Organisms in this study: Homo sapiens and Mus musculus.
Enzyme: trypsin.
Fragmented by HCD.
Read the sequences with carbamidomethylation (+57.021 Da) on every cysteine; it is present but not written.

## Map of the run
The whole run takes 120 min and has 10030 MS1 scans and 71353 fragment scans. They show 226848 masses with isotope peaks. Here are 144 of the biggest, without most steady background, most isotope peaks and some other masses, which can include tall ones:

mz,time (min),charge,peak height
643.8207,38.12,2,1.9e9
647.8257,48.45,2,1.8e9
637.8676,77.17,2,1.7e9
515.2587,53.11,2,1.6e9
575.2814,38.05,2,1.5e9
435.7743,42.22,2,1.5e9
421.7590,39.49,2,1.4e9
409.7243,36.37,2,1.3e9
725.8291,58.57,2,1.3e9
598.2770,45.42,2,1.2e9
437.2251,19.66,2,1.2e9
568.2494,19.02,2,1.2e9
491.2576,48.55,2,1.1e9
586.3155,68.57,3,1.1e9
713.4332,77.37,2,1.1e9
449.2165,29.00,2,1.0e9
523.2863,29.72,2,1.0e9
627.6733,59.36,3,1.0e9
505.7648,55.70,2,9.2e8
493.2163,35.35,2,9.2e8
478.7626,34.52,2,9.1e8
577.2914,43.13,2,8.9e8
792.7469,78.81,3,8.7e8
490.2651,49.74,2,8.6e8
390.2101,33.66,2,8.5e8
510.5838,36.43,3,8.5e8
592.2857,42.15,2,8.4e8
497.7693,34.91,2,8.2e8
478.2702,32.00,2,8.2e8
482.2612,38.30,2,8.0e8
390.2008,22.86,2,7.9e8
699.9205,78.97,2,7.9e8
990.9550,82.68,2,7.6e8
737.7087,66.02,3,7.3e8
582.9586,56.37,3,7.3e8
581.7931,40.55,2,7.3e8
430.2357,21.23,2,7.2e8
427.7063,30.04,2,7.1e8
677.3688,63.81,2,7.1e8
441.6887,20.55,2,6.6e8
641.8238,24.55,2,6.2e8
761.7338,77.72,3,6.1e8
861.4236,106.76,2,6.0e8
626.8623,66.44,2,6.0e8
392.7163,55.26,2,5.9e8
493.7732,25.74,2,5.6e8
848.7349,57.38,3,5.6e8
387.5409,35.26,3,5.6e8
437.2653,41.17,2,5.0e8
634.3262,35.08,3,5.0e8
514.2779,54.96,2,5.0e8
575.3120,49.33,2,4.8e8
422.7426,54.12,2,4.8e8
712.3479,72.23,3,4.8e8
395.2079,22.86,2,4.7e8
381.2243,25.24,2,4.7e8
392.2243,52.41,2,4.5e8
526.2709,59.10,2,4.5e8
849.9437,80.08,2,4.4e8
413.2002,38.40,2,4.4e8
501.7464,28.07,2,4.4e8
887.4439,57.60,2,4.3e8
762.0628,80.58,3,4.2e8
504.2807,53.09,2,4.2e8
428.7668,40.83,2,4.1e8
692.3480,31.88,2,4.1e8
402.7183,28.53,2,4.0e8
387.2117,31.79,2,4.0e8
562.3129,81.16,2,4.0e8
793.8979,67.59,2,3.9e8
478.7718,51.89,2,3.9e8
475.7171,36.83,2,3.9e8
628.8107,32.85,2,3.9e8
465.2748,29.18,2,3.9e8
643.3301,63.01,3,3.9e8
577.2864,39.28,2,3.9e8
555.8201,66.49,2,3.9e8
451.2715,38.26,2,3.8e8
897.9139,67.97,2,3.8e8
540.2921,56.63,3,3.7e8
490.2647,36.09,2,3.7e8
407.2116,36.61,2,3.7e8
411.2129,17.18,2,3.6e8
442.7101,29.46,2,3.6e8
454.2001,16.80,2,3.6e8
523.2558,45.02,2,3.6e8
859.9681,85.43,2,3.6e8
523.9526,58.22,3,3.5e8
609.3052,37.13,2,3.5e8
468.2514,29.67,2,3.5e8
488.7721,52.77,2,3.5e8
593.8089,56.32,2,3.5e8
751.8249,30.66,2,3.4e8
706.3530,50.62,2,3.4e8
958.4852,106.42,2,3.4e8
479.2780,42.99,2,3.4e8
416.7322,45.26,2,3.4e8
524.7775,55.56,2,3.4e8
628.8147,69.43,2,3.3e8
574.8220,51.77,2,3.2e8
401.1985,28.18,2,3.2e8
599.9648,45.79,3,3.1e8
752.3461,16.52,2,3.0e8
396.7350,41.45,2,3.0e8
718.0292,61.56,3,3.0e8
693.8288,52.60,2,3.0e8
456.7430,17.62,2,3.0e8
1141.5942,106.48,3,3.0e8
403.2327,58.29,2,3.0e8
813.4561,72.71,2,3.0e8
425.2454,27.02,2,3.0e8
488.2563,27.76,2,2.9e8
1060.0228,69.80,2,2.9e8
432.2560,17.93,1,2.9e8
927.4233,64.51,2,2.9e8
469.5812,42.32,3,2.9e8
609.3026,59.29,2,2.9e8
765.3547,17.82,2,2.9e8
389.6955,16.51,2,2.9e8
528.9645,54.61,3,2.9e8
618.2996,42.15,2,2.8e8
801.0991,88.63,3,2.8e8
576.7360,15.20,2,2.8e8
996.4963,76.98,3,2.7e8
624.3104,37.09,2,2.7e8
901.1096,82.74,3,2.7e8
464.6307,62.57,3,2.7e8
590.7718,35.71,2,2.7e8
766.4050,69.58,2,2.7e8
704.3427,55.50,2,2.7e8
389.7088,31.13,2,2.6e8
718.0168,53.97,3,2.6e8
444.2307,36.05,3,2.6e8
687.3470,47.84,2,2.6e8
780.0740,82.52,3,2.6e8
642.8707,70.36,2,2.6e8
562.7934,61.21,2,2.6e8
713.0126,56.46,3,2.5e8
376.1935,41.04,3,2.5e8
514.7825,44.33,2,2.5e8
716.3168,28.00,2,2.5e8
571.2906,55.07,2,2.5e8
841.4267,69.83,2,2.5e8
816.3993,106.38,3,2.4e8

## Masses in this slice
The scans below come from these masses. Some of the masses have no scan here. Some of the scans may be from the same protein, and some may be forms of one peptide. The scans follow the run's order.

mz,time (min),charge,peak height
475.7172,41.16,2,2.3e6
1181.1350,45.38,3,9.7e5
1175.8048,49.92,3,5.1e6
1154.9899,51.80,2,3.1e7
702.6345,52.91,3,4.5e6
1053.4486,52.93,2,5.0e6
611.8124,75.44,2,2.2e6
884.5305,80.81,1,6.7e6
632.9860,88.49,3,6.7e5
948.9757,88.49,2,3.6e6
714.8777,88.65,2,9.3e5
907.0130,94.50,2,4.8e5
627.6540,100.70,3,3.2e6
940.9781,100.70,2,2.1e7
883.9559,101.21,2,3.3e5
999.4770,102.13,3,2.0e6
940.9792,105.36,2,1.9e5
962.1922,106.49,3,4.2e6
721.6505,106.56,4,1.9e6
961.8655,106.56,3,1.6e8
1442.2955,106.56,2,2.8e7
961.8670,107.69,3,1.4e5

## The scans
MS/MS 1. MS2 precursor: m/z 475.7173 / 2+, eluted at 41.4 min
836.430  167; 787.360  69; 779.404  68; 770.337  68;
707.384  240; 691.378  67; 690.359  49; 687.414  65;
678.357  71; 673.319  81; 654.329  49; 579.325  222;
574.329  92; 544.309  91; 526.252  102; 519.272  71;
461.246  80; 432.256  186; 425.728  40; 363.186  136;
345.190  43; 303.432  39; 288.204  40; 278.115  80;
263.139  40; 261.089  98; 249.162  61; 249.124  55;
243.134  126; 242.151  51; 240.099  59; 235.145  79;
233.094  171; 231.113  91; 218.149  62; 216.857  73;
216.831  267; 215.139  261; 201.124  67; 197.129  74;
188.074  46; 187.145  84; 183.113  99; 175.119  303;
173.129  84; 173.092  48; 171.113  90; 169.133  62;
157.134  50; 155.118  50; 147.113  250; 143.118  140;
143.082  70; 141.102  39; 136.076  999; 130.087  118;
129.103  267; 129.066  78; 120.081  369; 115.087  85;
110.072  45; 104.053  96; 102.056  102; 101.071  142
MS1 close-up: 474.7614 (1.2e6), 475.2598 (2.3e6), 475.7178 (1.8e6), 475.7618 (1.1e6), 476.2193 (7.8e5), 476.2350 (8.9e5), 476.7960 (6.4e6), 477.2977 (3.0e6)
Possible identities:
- YNFYSEK | secure
Protein: Protein LEG1 homolog (Leg1, Q8C6C9, Mus musculus)
Peak annotations: 102.056 = immonium E | 120.081 = immonium F | 129.103 = y1-H2O | 130.087 = y1-NH3 | 136.076 = immonium Y | 147.113 = y1 | 261.089 = b2-NH3 | 278.115 = b2 | 363.186 = y3 | 526.252 = y4 | 673.319 = y5 | 770.337 = y6-NH3 | 787.360 = y6

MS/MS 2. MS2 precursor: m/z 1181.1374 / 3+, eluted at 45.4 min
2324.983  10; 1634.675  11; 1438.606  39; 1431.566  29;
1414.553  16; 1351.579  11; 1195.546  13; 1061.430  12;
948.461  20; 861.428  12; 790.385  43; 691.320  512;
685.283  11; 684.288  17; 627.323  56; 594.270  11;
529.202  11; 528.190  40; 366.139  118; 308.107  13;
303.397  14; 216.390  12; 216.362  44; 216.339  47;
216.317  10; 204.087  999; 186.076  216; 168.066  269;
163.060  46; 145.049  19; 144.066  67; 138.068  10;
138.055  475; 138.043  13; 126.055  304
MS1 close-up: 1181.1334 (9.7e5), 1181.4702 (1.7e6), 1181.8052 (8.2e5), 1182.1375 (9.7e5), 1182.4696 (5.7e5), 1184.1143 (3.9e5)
Possible identities: no peptide assigned

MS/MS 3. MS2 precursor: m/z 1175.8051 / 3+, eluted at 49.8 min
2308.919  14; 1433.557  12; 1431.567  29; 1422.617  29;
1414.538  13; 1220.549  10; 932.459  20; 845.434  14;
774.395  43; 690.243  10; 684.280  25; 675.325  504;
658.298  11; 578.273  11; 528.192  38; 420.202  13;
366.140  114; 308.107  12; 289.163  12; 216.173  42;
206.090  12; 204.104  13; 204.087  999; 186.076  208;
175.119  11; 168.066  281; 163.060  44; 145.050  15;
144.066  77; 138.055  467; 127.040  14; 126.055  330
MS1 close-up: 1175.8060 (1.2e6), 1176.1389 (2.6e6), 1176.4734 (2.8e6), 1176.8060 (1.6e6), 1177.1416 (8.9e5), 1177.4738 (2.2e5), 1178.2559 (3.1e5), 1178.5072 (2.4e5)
Possible identities: no confident match

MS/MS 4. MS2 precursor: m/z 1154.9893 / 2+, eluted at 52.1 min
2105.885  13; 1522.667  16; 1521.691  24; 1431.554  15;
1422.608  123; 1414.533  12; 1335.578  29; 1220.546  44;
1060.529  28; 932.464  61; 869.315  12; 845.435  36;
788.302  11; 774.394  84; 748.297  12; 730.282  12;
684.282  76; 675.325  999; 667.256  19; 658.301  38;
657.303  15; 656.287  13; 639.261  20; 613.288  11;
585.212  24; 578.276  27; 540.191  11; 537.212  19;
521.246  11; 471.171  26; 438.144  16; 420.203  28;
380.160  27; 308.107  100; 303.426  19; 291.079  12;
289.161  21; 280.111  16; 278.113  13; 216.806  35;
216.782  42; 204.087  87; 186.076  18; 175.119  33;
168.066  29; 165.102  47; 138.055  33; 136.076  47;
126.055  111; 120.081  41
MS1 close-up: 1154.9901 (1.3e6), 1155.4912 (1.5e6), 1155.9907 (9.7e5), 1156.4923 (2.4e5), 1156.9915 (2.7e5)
Possible identities:
- FCYN(+203.08)VSDCQSAVPGTMNR | favoured
- FCYNVS(+203.08)DCQSAVPGTMNR | outside chance
Protein: Protein LEG1 homolog (Leg1, Q8C6C9, Mus musculus)
Peak annotations for the first candidate: 120.081 = immonium F | 136.076 = immonium Y | 175.119 = y1 | 280.111 = a2 | 289.161 = y2 | 308.107 = b2 | 420.203 = y3 | 471.171 = b3 | 521.246 = y4 | 578.276 = y5 | 657.303 = y6-H2O | 658.301 = y6-NH3 | 675.325 = y6 | 774.394 = y7 | 788.302 = b4 | 845.435 = y8 | 932.464 = y9 | 1060.529 = y10 | 1220.546 = y11 | 1335.578 = y12 | 1422.608 = y13 | 1521.691 = y14

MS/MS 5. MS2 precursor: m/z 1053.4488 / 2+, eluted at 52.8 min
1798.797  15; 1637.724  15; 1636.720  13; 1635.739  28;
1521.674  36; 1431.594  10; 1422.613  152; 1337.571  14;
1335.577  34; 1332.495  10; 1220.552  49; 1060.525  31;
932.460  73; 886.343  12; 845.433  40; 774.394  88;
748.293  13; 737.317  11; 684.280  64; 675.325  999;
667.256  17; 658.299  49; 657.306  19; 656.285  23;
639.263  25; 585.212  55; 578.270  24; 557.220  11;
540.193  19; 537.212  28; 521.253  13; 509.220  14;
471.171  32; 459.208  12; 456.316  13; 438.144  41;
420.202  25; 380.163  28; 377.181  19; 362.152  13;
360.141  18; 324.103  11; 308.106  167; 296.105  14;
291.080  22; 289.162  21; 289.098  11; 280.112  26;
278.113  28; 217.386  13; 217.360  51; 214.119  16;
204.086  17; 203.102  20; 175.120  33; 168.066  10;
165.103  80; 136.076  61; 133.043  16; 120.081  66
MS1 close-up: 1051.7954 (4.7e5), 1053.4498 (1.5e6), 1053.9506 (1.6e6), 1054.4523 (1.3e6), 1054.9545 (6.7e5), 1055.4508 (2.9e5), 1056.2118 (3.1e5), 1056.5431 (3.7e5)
Possible identities:
- FCYNVSDCQSAVPGTMNR | secure
Protein: Protein LEG1 homolog (Leg1, Q8C6C9, Mus musculus)
Peak annotations: 120.081 = immonium F | 133.043 = immonium C(cam) | 136.076 = immonium Y | 175.120 = y1 | 214.119 = NV internal | 278.113 = YN internal | 280.112 = a2 | 289.098 = CQ internal | 289.162 = y2 | 296.105 = CY-CO internal | 308.106 = b2 | 324.103 = CY internal | 377.181 = YNV internal | 420.202 = y3 | 438.144 = CYN internal | 471.171 = b3 | 521.253 = y4 | 537.212 = CYNV internal | 557.220 = a4 | 578.270 = y5 | 585.212 = b4 | 656.285 = a5 | 657.306 = y6-H2O | 658.299 = y6-NH3 | 667.256 = b5-NH3 | 675.325 = y6 | 684.280 = b5 | 774.394 = y7 | 845.433 = y8 | 886.343 = b7 | 932.460 = y9 | 1060.525 = y10 | 1220.552 = y11 | 1332.495 = b11 | 1335.577 = y12 | 1422.613 = y13 | 1521.674 = y14 | 1635.739 = y15 | 1798.797 = y16

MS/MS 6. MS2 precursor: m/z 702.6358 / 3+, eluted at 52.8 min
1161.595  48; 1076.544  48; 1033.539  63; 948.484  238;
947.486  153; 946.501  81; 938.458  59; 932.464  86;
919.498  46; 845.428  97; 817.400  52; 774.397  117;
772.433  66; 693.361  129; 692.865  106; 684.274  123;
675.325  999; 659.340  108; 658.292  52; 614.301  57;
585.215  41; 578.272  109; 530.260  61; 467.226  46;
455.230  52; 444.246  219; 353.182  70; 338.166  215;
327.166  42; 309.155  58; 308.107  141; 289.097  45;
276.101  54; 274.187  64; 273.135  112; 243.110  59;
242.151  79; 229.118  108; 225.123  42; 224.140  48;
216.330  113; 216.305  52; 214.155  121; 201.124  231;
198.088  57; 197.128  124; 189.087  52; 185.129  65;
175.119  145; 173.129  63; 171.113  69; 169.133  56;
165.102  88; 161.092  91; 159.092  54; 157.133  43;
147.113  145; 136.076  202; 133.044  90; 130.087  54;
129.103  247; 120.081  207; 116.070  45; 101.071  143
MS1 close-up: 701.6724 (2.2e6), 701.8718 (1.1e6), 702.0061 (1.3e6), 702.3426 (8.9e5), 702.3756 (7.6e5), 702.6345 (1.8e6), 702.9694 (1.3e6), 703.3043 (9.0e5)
The same neutral mass as scan 5, in a different charge state and at about the same time. The peaks in common include that scan's b2, b4, y1, y5, y6, y7, y8 and y9.
Possible identities:
- FCYNVSDCQSAVPGTMNR | secure
Protein: Protein LEG1 homolog (Leg1, Q8C6C9, Mus musculus)
Peak annotations: 101.071 = immonium Q | 120.081 = immonium F | 133.044 = immonium C(cam) | 136.076 = immonium Y | 175.119 = y1 | 308.107 = b2 | 338.166 = y6++ | 578.272 = y5 | 585.215 = b4 | 658.292 = y6-NH3 | 675.325 = y6 | 774.397 = y7 | 845.428 = y8 | 932.464 = y9

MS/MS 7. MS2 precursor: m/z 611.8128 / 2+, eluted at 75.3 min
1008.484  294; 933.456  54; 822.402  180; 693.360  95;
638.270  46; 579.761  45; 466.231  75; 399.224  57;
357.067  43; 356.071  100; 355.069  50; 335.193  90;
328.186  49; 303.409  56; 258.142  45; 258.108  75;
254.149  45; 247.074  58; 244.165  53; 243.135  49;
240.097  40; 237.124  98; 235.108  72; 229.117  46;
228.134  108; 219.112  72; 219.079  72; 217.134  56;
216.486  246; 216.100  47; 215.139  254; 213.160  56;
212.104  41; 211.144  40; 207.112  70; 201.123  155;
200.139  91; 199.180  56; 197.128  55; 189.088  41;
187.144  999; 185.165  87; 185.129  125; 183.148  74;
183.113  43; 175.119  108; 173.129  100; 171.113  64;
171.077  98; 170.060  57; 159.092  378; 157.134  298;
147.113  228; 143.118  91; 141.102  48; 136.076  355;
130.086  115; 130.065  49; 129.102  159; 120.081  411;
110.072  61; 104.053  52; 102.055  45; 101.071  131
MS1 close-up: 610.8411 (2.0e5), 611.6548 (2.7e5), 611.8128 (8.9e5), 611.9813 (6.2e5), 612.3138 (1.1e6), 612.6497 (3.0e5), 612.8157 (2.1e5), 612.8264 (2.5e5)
Possible identities:
- TLWENLMSTK | secure
Protein: Protein LEG1 homolog (Leg1, Q8C6C9, Mus musculus)
Peak annotations: 102.055 = immonium E | 104.053 = immonium M | 129.102 = y1-H2O | 130.086 = y1-NH3 | 147.113 = y1 | 159.092 = immonium W | 187.144 = a2 | 197.128 = b2-H2O | 215.139 = b2 | 335.193 = y3 | 466.231 = y4 | 693.360 = y6 | 822.402 = y7 | 1008.484 = y8

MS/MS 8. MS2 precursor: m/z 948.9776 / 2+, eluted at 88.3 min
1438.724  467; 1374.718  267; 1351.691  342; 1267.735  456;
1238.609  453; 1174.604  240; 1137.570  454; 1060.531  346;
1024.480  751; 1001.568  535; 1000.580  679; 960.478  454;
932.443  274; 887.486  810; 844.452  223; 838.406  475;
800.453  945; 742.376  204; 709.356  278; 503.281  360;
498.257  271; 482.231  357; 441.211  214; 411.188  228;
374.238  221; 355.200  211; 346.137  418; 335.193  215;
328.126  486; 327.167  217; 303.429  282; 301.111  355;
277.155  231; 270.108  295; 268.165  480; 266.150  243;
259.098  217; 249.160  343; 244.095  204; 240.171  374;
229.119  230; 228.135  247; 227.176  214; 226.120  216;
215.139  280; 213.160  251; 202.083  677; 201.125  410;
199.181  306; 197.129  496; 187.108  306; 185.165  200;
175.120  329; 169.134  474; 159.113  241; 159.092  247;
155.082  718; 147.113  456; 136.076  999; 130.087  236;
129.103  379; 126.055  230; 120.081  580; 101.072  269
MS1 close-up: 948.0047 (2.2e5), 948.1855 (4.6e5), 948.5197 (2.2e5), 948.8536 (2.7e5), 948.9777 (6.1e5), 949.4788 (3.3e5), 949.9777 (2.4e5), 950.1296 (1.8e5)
Possible identities:
- NSGSLSLTLWENLM(+15.99)STK | secure
Protein: Protein LEG1 homolog (Leg1, Q8C6C9, Mus musculus)
Peak annotations: 129.103 = y1-H2O | 130.087 = y1-NH3 | 147.113 = y1 | 159.092 = immonium W | 202.083 = b2 | 328.126 = b4-H2O | 335.193 = y3 | 346.137 = b4 | 441.211 = b5-H2O | 482.231 = y4 | 709.356 = y6 | 742.376 = b8-H2O | 838.406 = y7 | 960.478 = y8-CH4SO | 1024.480 = y8 | 1137.570 = y9 | 1238.609 = y10 | 1351.691 = y11 | 1438.724 = y12

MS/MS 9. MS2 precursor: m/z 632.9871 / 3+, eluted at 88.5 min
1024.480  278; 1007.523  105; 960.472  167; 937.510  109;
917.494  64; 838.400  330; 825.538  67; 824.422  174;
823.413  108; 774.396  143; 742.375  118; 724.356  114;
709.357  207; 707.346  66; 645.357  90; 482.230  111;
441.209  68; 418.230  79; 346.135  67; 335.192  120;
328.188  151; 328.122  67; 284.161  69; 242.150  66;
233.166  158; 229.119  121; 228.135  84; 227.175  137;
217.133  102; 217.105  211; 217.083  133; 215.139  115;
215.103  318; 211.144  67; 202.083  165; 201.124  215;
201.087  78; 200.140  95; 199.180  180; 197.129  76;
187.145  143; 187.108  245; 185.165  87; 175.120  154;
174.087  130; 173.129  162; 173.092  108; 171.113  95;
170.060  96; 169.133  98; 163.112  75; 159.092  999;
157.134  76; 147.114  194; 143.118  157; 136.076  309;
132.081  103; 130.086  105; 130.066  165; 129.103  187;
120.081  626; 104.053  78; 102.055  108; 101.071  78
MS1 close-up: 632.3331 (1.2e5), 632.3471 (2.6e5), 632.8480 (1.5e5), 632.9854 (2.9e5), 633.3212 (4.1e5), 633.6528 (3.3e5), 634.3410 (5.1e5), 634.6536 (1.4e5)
Same neutral mass as scan 8, at another charge and at about the same time. The peaks in common include that scan's b2, b4, y1, y3, y4, y6, y7 and y8.
Possible identities:
- NSGSLSLTLWENLM(+15.99)STK | secure
Protein: Protein LEG1 homolog (Leg1, Q8C6C9, Mus musculus)
Peak annotations: 102.055 = immonium E | 104.053 = immonium M | 129.103 = y1-H2O | 130.086 = y1-NH3 | 147.114 = y1 | 159.092 = y3-H2O++ | 174.087 = a2 | 202.083 = b2 | 328.122 = b4-H2O | 335.192 = y3 | 346.135 = b4 | 418.230 = y4-CH4SO | 441.209 = b5-H2O | 482.230 = y4 | 645.357 = y6-CH4SO | 709.357 = y6 | 742.375 = b8-H2O | 838.400 = y7 | 1024.480 = y8

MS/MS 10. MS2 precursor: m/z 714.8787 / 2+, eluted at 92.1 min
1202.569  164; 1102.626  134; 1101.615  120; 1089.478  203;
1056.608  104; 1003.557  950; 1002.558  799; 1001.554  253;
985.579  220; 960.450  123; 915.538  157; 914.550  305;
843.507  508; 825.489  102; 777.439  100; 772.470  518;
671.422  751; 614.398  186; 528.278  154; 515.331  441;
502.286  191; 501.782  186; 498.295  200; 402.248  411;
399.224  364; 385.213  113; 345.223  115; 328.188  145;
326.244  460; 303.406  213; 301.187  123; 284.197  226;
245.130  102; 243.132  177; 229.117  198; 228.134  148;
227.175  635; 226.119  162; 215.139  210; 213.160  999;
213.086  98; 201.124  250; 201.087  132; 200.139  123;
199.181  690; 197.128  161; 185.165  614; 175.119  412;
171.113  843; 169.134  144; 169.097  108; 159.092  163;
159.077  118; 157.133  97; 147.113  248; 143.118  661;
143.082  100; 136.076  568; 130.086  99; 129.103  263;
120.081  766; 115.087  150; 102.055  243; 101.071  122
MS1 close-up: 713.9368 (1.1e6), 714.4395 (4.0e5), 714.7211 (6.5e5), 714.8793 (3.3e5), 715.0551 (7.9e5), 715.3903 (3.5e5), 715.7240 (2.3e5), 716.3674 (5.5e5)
Possible identities:
- ILLEETAMYFAK | probable
Protein: Protein LEG1 homolog (Leg1, Q8C6C9, Mus musculus)
Peak annotations: 102.055 = immonium E | 120.081 = immonium F | 129.103 = y1-H2O | 130.086 = y1-NH3 | 136.076 = immonium Y | 147.113 = y1 | 199.181 = a2 | 200.139 = y2-H2O | 201.124 = y2-NH3 | 227.175 = b2 | 528.278 = y4 | 960.450 = y8 | 1089.478 = y9 | 1202.569 = y10
Likely also present: AVLDVAETGTEAAAATGVIGGIR (3+), giving 171.113 = b2 | 175.119 = y1 | 284.197 = b3 | 345.223 = y3 | 399.224 = b4 | 402.248 = y4 | 515.331 = y5 | 614.398 = y6 | 671.422 = y7 | 772.470 = y8 | 843.507 = y9 | 985.579 = y11 | 1056.608 = y12

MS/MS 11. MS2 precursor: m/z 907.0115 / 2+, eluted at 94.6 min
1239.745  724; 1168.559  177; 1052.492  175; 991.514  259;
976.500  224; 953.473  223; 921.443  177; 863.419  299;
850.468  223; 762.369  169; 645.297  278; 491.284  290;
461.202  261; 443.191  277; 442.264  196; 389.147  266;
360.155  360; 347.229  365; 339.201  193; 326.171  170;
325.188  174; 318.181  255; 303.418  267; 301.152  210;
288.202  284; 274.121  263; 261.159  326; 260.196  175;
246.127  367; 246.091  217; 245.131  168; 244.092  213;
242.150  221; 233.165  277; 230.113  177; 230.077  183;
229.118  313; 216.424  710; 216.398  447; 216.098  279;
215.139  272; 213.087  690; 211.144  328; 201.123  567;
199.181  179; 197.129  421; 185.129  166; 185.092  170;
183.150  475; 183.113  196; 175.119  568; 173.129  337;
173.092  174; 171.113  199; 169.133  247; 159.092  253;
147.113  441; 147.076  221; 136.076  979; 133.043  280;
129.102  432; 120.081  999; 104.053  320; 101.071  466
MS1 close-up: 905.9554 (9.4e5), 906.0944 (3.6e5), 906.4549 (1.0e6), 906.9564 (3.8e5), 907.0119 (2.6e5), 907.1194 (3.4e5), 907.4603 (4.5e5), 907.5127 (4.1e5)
Possible identities:
- IPDFTPLQNEVLVSLK | probable
Protein: Protein LEG1 homolog (Leg1, Q8C6C9, Mus musculus)
Peak annotations: 101.071 = immonium Q | 120.081 = immonium F | 129.102 = y1-H2O | 147.113 = y1 | 183.150 = a2 | 211.144 = b2 | 260.196 = y2 | 326.171 = b3 | 339.201 = PLQ internal | 347.229 = y3 | 360.155 = PDF internal | 442.264 = y8-H2O++ | 461.202 = PDFT internal | 850.468 = y15++

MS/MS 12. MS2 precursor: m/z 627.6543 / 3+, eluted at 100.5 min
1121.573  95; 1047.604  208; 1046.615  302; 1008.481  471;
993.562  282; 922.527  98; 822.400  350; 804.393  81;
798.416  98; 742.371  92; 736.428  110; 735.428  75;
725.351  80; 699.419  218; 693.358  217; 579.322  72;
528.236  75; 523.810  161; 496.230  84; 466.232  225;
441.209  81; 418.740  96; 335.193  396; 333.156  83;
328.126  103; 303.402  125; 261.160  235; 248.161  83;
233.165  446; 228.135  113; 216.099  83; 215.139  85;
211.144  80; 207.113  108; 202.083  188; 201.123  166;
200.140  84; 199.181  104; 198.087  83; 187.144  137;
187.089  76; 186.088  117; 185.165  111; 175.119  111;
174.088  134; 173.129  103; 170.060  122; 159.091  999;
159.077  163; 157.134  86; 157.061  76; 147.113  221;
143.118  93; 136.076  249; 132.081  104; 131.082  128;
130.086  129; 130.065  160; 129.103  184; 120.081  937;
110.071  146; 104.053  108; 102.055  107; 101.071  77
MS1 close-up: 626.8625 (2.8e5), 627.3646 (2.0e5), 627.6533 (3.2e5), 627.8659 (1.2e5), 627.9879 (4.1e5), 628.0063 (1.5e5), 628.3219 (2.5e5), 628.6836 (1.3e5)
Against scan 9, the neutral mass is about 16.00 Da lighter. Recurring here: scan 9's b2, y1 and y3. Shifted by that mass: that scan's y4 to 466.232, y6 to 693.358, y7 to 822.400, y8 to 1008.481.
Possible identities:
- NSGSLSLTLWENLMSTK | secure
Protein: Protein LEG1 homolog (Leg1, Q8C6C9, Mus musculus)
Peak annotations: 102.055 = immonium E | 104.053 = immonium M | 129.103 = y1-H2O | 130.086 = y1-NH3 | 147.113 = y1 | 159.091 = y3-H2O++ | 174.088 = a2 | 202.083 = b2 | 248.161 = y2 | 328.126 = b4-H2O | 335.193 = y3 | 441.209 = b5-H2O | 466.232 = y4 | 496.230 = y8-NH3++ | 528.236 = b6-H2O | 579.322 = y5 | 693.358 = y6 | 742.371 = b8-H2O | 804.393 = y7-H2O | 822.400 = y7 | 1008.481 = y8 | 1121.573 = y9

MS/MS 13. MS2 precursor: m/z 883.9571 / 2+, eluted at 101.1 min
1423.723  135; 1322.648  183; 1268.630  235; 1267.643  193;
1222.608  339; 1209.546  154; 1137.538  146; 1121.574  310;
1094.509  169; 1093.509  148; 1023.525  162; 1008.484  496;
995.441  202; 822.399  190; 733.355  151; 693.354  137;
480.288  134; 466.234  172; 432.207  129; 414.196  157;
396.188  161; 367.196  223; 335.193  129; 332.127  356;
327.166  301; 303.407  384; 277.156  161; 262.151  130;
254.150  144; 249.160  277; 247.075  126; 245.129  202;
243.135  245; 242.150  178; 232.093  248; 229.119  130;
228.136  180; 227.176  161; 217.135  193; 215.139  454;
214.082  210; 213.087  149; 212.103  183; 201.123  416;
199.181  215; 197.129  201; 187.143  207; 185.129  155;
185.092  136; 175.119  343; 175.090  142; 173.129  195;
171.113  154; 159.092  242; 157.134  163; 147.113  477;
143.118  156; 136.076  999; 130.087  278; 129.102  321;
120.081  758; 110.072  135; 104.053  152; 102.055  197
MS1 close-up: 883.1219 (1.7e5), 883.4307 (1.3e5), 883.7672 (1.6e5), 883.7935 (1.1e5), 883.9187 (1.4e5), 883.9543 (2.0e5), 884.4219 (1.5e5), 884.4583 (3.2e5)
Compared with scan 12, the neutral mass is about 114.04 Da lighter. Recurring here: scan 12's y1, y3, y4, y6, y7, y8 and y9.
Possible identities:
- SGSLSLTLWENLMSTK | secure
Protein: Protein LEG1 homolog (Leg1, Q8C6C9, Mus musculus)
Peak annotations: 102.055 = immonium E | 104.053 = immonium M | 129.102 = y1-H2O | 130.087 = y1-NH3 | 147.113 = y1 | 159.092 = immonium W | 214.082 = b3-H2O | 232.093 = b3 | 327.166 = b4-H2O | 335.193 = y3 | 414.196 = b5-H2O | 432.207 = b5 | 466.234 = y4 | 693.354 = y6 | 822.399 = y7 | 1008.484 = y8 | 1121.574 = y9 | 1222.608 = y10

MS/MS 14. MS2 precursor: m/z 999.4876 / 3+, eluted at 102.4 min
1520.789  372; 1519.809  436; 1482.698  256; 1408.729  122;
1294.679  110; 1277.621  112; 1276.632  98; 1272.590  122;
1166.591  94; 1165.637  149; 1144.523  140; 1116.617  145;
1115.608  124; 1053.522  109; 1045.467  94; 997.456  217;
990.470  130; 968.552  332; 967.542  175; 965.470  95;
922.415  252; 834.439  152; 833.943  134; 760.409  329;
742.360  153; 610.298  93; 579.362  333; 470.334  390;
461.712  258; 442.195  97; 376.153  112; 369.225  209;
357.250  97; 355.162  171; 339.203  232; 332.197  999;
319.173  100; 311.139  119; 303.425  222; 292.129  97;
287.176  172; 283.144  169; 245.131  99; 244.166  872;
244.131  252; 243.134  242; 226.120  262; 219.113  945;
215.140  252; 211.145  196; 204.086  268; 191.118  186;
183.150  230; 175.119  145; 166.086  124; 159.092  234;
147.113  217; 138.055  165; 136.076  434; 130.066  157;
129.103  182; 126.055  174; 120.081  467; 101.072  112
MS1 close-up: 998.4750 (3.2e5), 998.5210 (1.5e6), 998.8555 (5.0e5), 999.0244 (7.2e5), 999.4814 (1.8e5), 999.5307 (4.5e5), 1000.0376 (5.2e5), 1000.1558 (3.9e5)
Possible identities:
- YGPENEQNLLWGLPLQFGW(+15.99)QYQSGR | uncertain
Protein: Protein LEG1 homolog (Leg1, Q8C6C9, Mus musculus), if the peptide is right
Peak annotations: 101.072 = immonium Q | 120.081 = immonium F | 136.076 = immonium Y | 159.092 = immonium W | 175.119 = y1 | 319.173 = y3 | 461.712 = y7-H2O++ | 610.298 = y5 | 922.415 = y7-H2O | 997.456 = y8 | 1045.467 = b9 | 1144.523 = y9 | 1272.590 = y10 | 1482.698 = y12

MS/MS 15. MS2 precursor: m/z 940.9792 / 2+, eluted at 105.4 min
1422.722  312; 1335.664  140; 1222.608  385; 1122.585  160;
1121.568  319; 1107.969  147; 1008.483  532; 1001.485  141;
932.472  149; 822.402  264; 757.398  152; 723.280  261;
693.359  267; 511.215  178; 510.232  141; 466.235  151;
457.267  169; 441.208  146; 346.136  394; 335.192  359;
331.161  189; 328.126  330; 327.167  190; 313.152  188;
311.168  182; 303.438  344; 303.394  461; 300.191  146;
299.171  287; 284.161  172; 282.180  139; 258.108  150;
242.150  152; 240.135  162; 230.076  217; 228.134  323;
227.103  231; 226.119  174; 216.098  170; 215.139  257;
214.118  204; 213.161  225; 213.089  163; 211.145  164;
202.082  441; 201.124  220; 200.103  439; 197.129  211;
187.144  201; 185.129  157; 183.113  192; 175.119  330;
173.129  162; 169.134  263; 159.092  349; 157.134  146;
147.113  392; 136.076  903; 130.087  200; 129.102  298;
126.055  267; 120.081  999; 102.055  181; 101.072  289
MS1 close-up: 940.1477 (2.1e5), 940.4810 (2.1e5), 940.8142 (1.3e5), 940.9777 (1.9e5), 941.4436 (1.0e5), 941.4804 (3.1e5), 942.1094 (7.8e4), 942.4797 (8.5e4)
The same neutral mass as scan 12, in a different charge state, but 5 min later. The peaks in common include scan 12's b2, y1, y3, y4, y6, y7, y8 and y9.
Possible identities:
- NSGSLSLTLWENLMSTK | secure
Protein: Protein LEG1 homolog (Leg1, Q8C6C9, Mus musculus)
Peak annotations: 102.055 = immonium E | 129.102 = y1-H2O | 130.087 = y1-NH3 | 147.113 = y1 | 159.092 = immonium W | 202.082 = b2 | 328.126 = b4-H2O | 335.192 = y3 | 346.136 = b4 | 441.208 = b5-H2O | 466.235 = y4 | 693.359 = y6 | 822.402 = y7 | 932.472 = prec-NH3++ | 1008.483 = y8 | 1121.568 = y9 | 1222.608 = y10 | 1422.722 = y12

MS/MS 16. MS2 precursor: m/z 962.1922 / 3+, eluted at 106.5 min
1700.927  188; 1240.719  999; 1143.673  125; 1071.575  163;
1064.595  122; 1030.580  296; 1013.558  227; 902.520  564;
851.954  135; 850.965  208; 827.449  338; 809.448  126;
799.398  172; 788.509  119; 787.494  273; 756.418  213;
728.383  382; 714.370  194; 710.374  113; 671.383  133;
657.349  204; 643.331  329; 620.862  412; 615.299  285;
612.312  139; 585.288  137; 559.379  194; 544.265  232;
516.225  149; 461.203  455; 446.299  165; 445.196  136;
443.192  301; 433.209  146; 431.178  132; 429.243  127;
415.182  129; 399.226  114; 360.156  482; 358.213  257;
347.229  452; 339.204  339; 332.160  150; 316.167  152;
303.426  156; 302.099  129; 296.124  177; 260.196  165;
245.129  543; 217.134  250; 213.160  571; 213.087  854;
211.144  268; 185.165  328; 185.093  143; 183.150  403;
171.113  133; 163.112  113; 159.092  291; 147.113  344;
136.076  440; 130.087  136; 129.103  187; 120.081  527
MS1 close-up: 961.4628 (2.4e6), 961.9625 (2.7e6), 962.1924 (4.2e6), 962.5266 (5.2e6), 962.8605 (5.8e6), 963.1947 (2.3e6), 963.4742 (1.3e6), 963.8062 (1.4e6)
Against scan 11, the neutral mass is about 1071.55 Da heavier. The peaks in common include scan 11's y1, y2 and y3.
Possible identities:
- VLVDTDIAPFIPDFTPLQN(+0.98)EVLVSLK | secure
Protein: Protein LEG1 homolog (Leg1, Q8C6C9, Mus musculus)
Peak annotations: 120.081 = immonium F | 129.103 = y1-H2O | 130.087 = y1-NH3 | 147.113 = y1 | 183.150 = IP-CO internal | 185.093 = PD-CO internal | 185.165 = a2 | 211.144 = IP internal | 213.087 = PD internal | 213.160 = b2 | 217.134 = PF-CO internal | 245.129 = PF internal | 260.196 = y2 | 316.167 = APF internal | 339.204 = PLQ internal | 347.229 = y3 | 358.213 = PFI internal | 360.156 = PDF internal | 431.178 = VDTD internal | 445.196 = DTDI internal | 446.299 = y4 | 461.203 = PDFT internal | 559.379 = y5 | 620.862 = y11++ | 643.331 = b6 | 671.383 = y12++ | 756.418 = b7 | 787.494 = y7 | 809.448 = b8-H2O | 827.449 = b8 | 850.965 = y15++ | 902.520 = y8 | 1013.558 = y9-NH3 | 1030.580 = y9 | 1071.575 = b10 | 1143.673 = y10 | 1240.719 = y11 | 1700.927 = y15

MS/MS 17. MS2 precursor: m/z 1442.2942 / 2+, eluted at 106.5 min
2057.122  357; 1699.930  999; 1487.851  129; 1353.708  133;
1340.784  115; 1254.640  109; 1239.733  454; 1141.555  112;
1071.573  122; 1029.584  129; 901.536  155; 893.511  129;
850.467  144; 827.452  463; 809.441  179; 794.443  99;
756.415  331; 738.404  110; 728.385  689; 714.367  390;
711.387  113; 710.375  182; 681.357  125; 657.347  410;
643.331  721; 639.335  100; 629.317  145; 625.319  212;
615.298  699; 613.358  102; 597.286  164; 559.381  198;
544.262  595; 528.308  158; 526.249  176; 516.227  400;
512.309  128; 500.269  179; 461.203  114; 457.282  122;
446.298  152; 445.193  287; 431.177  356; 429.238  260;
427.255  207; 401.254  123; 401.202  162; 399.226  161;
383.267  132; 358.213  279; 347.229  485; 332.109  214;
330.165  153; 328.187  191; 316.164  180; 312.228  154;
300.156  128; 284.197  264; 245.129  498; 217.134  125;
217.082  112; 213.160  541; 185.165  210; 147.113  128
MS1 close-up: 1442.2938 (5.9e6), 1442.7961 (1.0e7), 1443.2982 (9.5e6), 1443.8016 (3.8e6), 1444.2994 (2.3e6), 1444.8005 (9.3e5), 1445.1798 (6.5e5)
Against scan 16, this peptide measures about 0.98 Da lighter. The peaks in common include that scan's b6, b7, b8, b10, y1, y3, y4 and y5. Shifted by that mass, divided by the ion's charge: scan 16's y8 to 901.536, y11 to 1239.733, y15 to 1699.930, y15++ to 850.467.
Possible identities:
- VLVDTDIAPFIPDFTPLQNEVLVSLK | secure
Protein: Protein LEG1 homolog (Leg1, Q8C6C9, Mus musculus)
Peak annotations: 147.113 = y1 | 185.165 = a2 | 213.160 = b2 | 217.082 = DT internal | 217.134 = PF-CO internal | 245.129 = PF internal | 300.156 = DIA internal | 312.228 = b3 | 316.164 = APF internal | 328.187 = LVD internal | 330.165 = TDI internal | 332.109 = DTD internal | 347.229 = y3 | 358.213 = PFI internal | 401.202 = TDIA internal | 427.255 = b4 | 429.238 = LVDT internal | 431.177 = VDTD internal | 445.193 = DTDI internal | 446.298 = y4 | 461.203 = PDFT internal | 528.308 = b5 | 559.381 = y5 | 625.319 = b6-H2O | 643.331 = b6 | 681.357 = PLQNEV internal | 738.404 = b7-H2O | 756.415 = b7 | 809.441 = b8-H2O | 827.452 = b8 | 850.467 = y15++ | 901.536 = y8 | 1071.573 = b10 | 1239.733 = y11 | 1340.784 = y12 | 1487.851 = y13 | 1699.930 = y15 | 2057.122 = y18

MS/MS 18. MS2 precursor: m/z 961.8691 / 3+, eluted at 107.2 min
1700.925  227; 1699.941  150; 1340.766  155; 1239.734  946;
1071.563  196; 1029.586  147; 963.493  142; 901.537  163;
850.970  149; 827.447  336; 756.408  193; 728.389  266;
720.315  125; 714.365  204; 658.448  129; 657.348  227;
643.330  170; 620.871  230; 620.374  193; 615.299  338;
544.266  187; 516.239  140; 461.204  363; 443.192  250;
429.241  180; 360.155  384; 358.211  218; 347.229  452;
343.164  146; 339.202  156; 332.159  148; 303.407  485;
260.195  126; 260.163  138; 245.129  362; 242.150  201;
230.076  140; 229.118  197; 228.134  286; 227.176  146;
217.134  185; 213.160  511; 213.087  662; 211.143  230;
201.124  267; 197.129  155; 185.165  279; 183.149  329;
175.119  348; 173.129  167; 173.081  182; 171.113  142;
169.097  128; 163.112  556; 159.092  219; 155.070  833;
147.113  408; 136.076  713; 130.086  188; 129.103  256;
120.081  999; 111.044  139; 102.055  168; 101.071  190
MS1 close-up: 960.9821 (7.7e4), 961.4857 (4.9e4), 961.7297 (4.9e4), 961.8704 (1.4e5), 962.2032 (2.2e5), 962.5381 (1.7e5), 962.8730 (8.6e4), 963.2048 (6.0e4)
The same neutral mass as scan 17, at another charge. Recurring here: that scan's b8, b10, y1, y3, y8, y11, y12 and y15.
Possible identities:
- VLVDTDIAPFIPDFTPLQNEVLVSLK | secure
Protein: Protein LEG1 homolog (Leg1, Q8C6C9, Mus musculus)
Peak annotations: 101.071 = immonium Q | 102.055 = immonium E | 120.081 = immonium F | 129.103 = y1-H2O | 130.086 = y1-NH3 | 147.113 = y1 | 185.165 = a2 | 213.160 = b2 | 260.195 = y2 | 339.202 = PLQ internal | 343.164 = NEV internal | 347.229 = y3 | 358.211 = PFI internal | 360.155 = PDF internal | 461.204 = PDFT internal | 620.374 = y11++ | 620.871 = y11++ isotope | 643.330 = b6 | 658.448 = y6 | 756.408 = b7 | 827.447 = b8 | 901.537 = y8 | 1029.586 = y9 | 1071.563 = b10 | 1239.734 = y11 | 1340.766 = y12 | 1699.941 = y15

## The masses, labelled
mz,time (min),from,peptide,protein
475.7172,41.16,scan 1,YNFYSEK,Leg1
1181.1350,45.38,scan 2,unlabelled,-
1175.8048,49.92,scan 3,unlabelled,-
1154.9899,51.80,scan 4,FCYN(+203.08)VSDCQSAVPGTMNR (site uncertain),Leg1
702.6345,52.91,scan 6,FCYNVSDCQSAVPGTMNR,Leg1
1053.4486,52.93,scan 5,FCYNVSDCQSAVPGTMNR,Leg1
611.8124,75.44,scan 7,TLWENLMSTK,Leg1
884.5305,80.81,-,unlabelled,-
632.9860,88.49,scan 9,NSGSLSLTLWENLM(+15.99)STK,Leg1
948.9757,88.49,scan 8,NSGSLSLTLWENLM(+15.99)STK,Leg1
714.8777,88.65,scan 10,ILLEETAMYFAK,Leg1
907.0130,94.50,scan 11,IPDFTPLQNEVLVSLK,Leg1
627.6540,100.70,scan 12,NSGSLSLTLWENLMSTK,Leg1
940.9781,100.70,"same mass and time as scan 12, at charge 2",NSGSLSLTLWENLMSTK,Leg1
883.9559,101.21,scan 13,SGSLSLTLWENLMSTK,Leg1
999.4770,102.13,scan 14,YGPENEQNLLWGLPLQFGW(+15.99)QYQSGR (only a guess),"Leg1, if the peptide is right"
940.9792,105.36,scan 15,NSGSLSLTLWENLMSTK,Leg1
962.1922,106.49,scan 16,VLVDTDIAPFIPDFTPLQN(+0.98)EVLVSLK,Leg1
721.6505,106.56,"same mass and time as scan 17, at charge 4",VLVDTDIAPFIPDFTPLQNEVLVSLK,Leg1
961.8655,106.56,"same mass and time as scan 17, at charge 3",VLVDTDIAPFIPDFTPLQNEVLVSLK,Leg1
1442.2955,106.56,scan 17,VLVDTDIAPFIPDFTPLQNEVLVSLK,Leg1
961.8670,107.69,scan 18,VLVDTDIAPFIPDFTPLQNEVLVSLK,Leg1

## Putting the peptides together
- Scans 1, 4, 5, 6, 7, 8, 9, 10, 11, 12, 13, 15, 16, 17 and 18: 8 peptides of Protein LEG1 homolog (Leg1, Q8C6C9, Mus musculus). These scans cover residues 66-77, 168-185, 226-232, 270-295 and 303-319 of its 337 residues. Scan 14 may belong here too.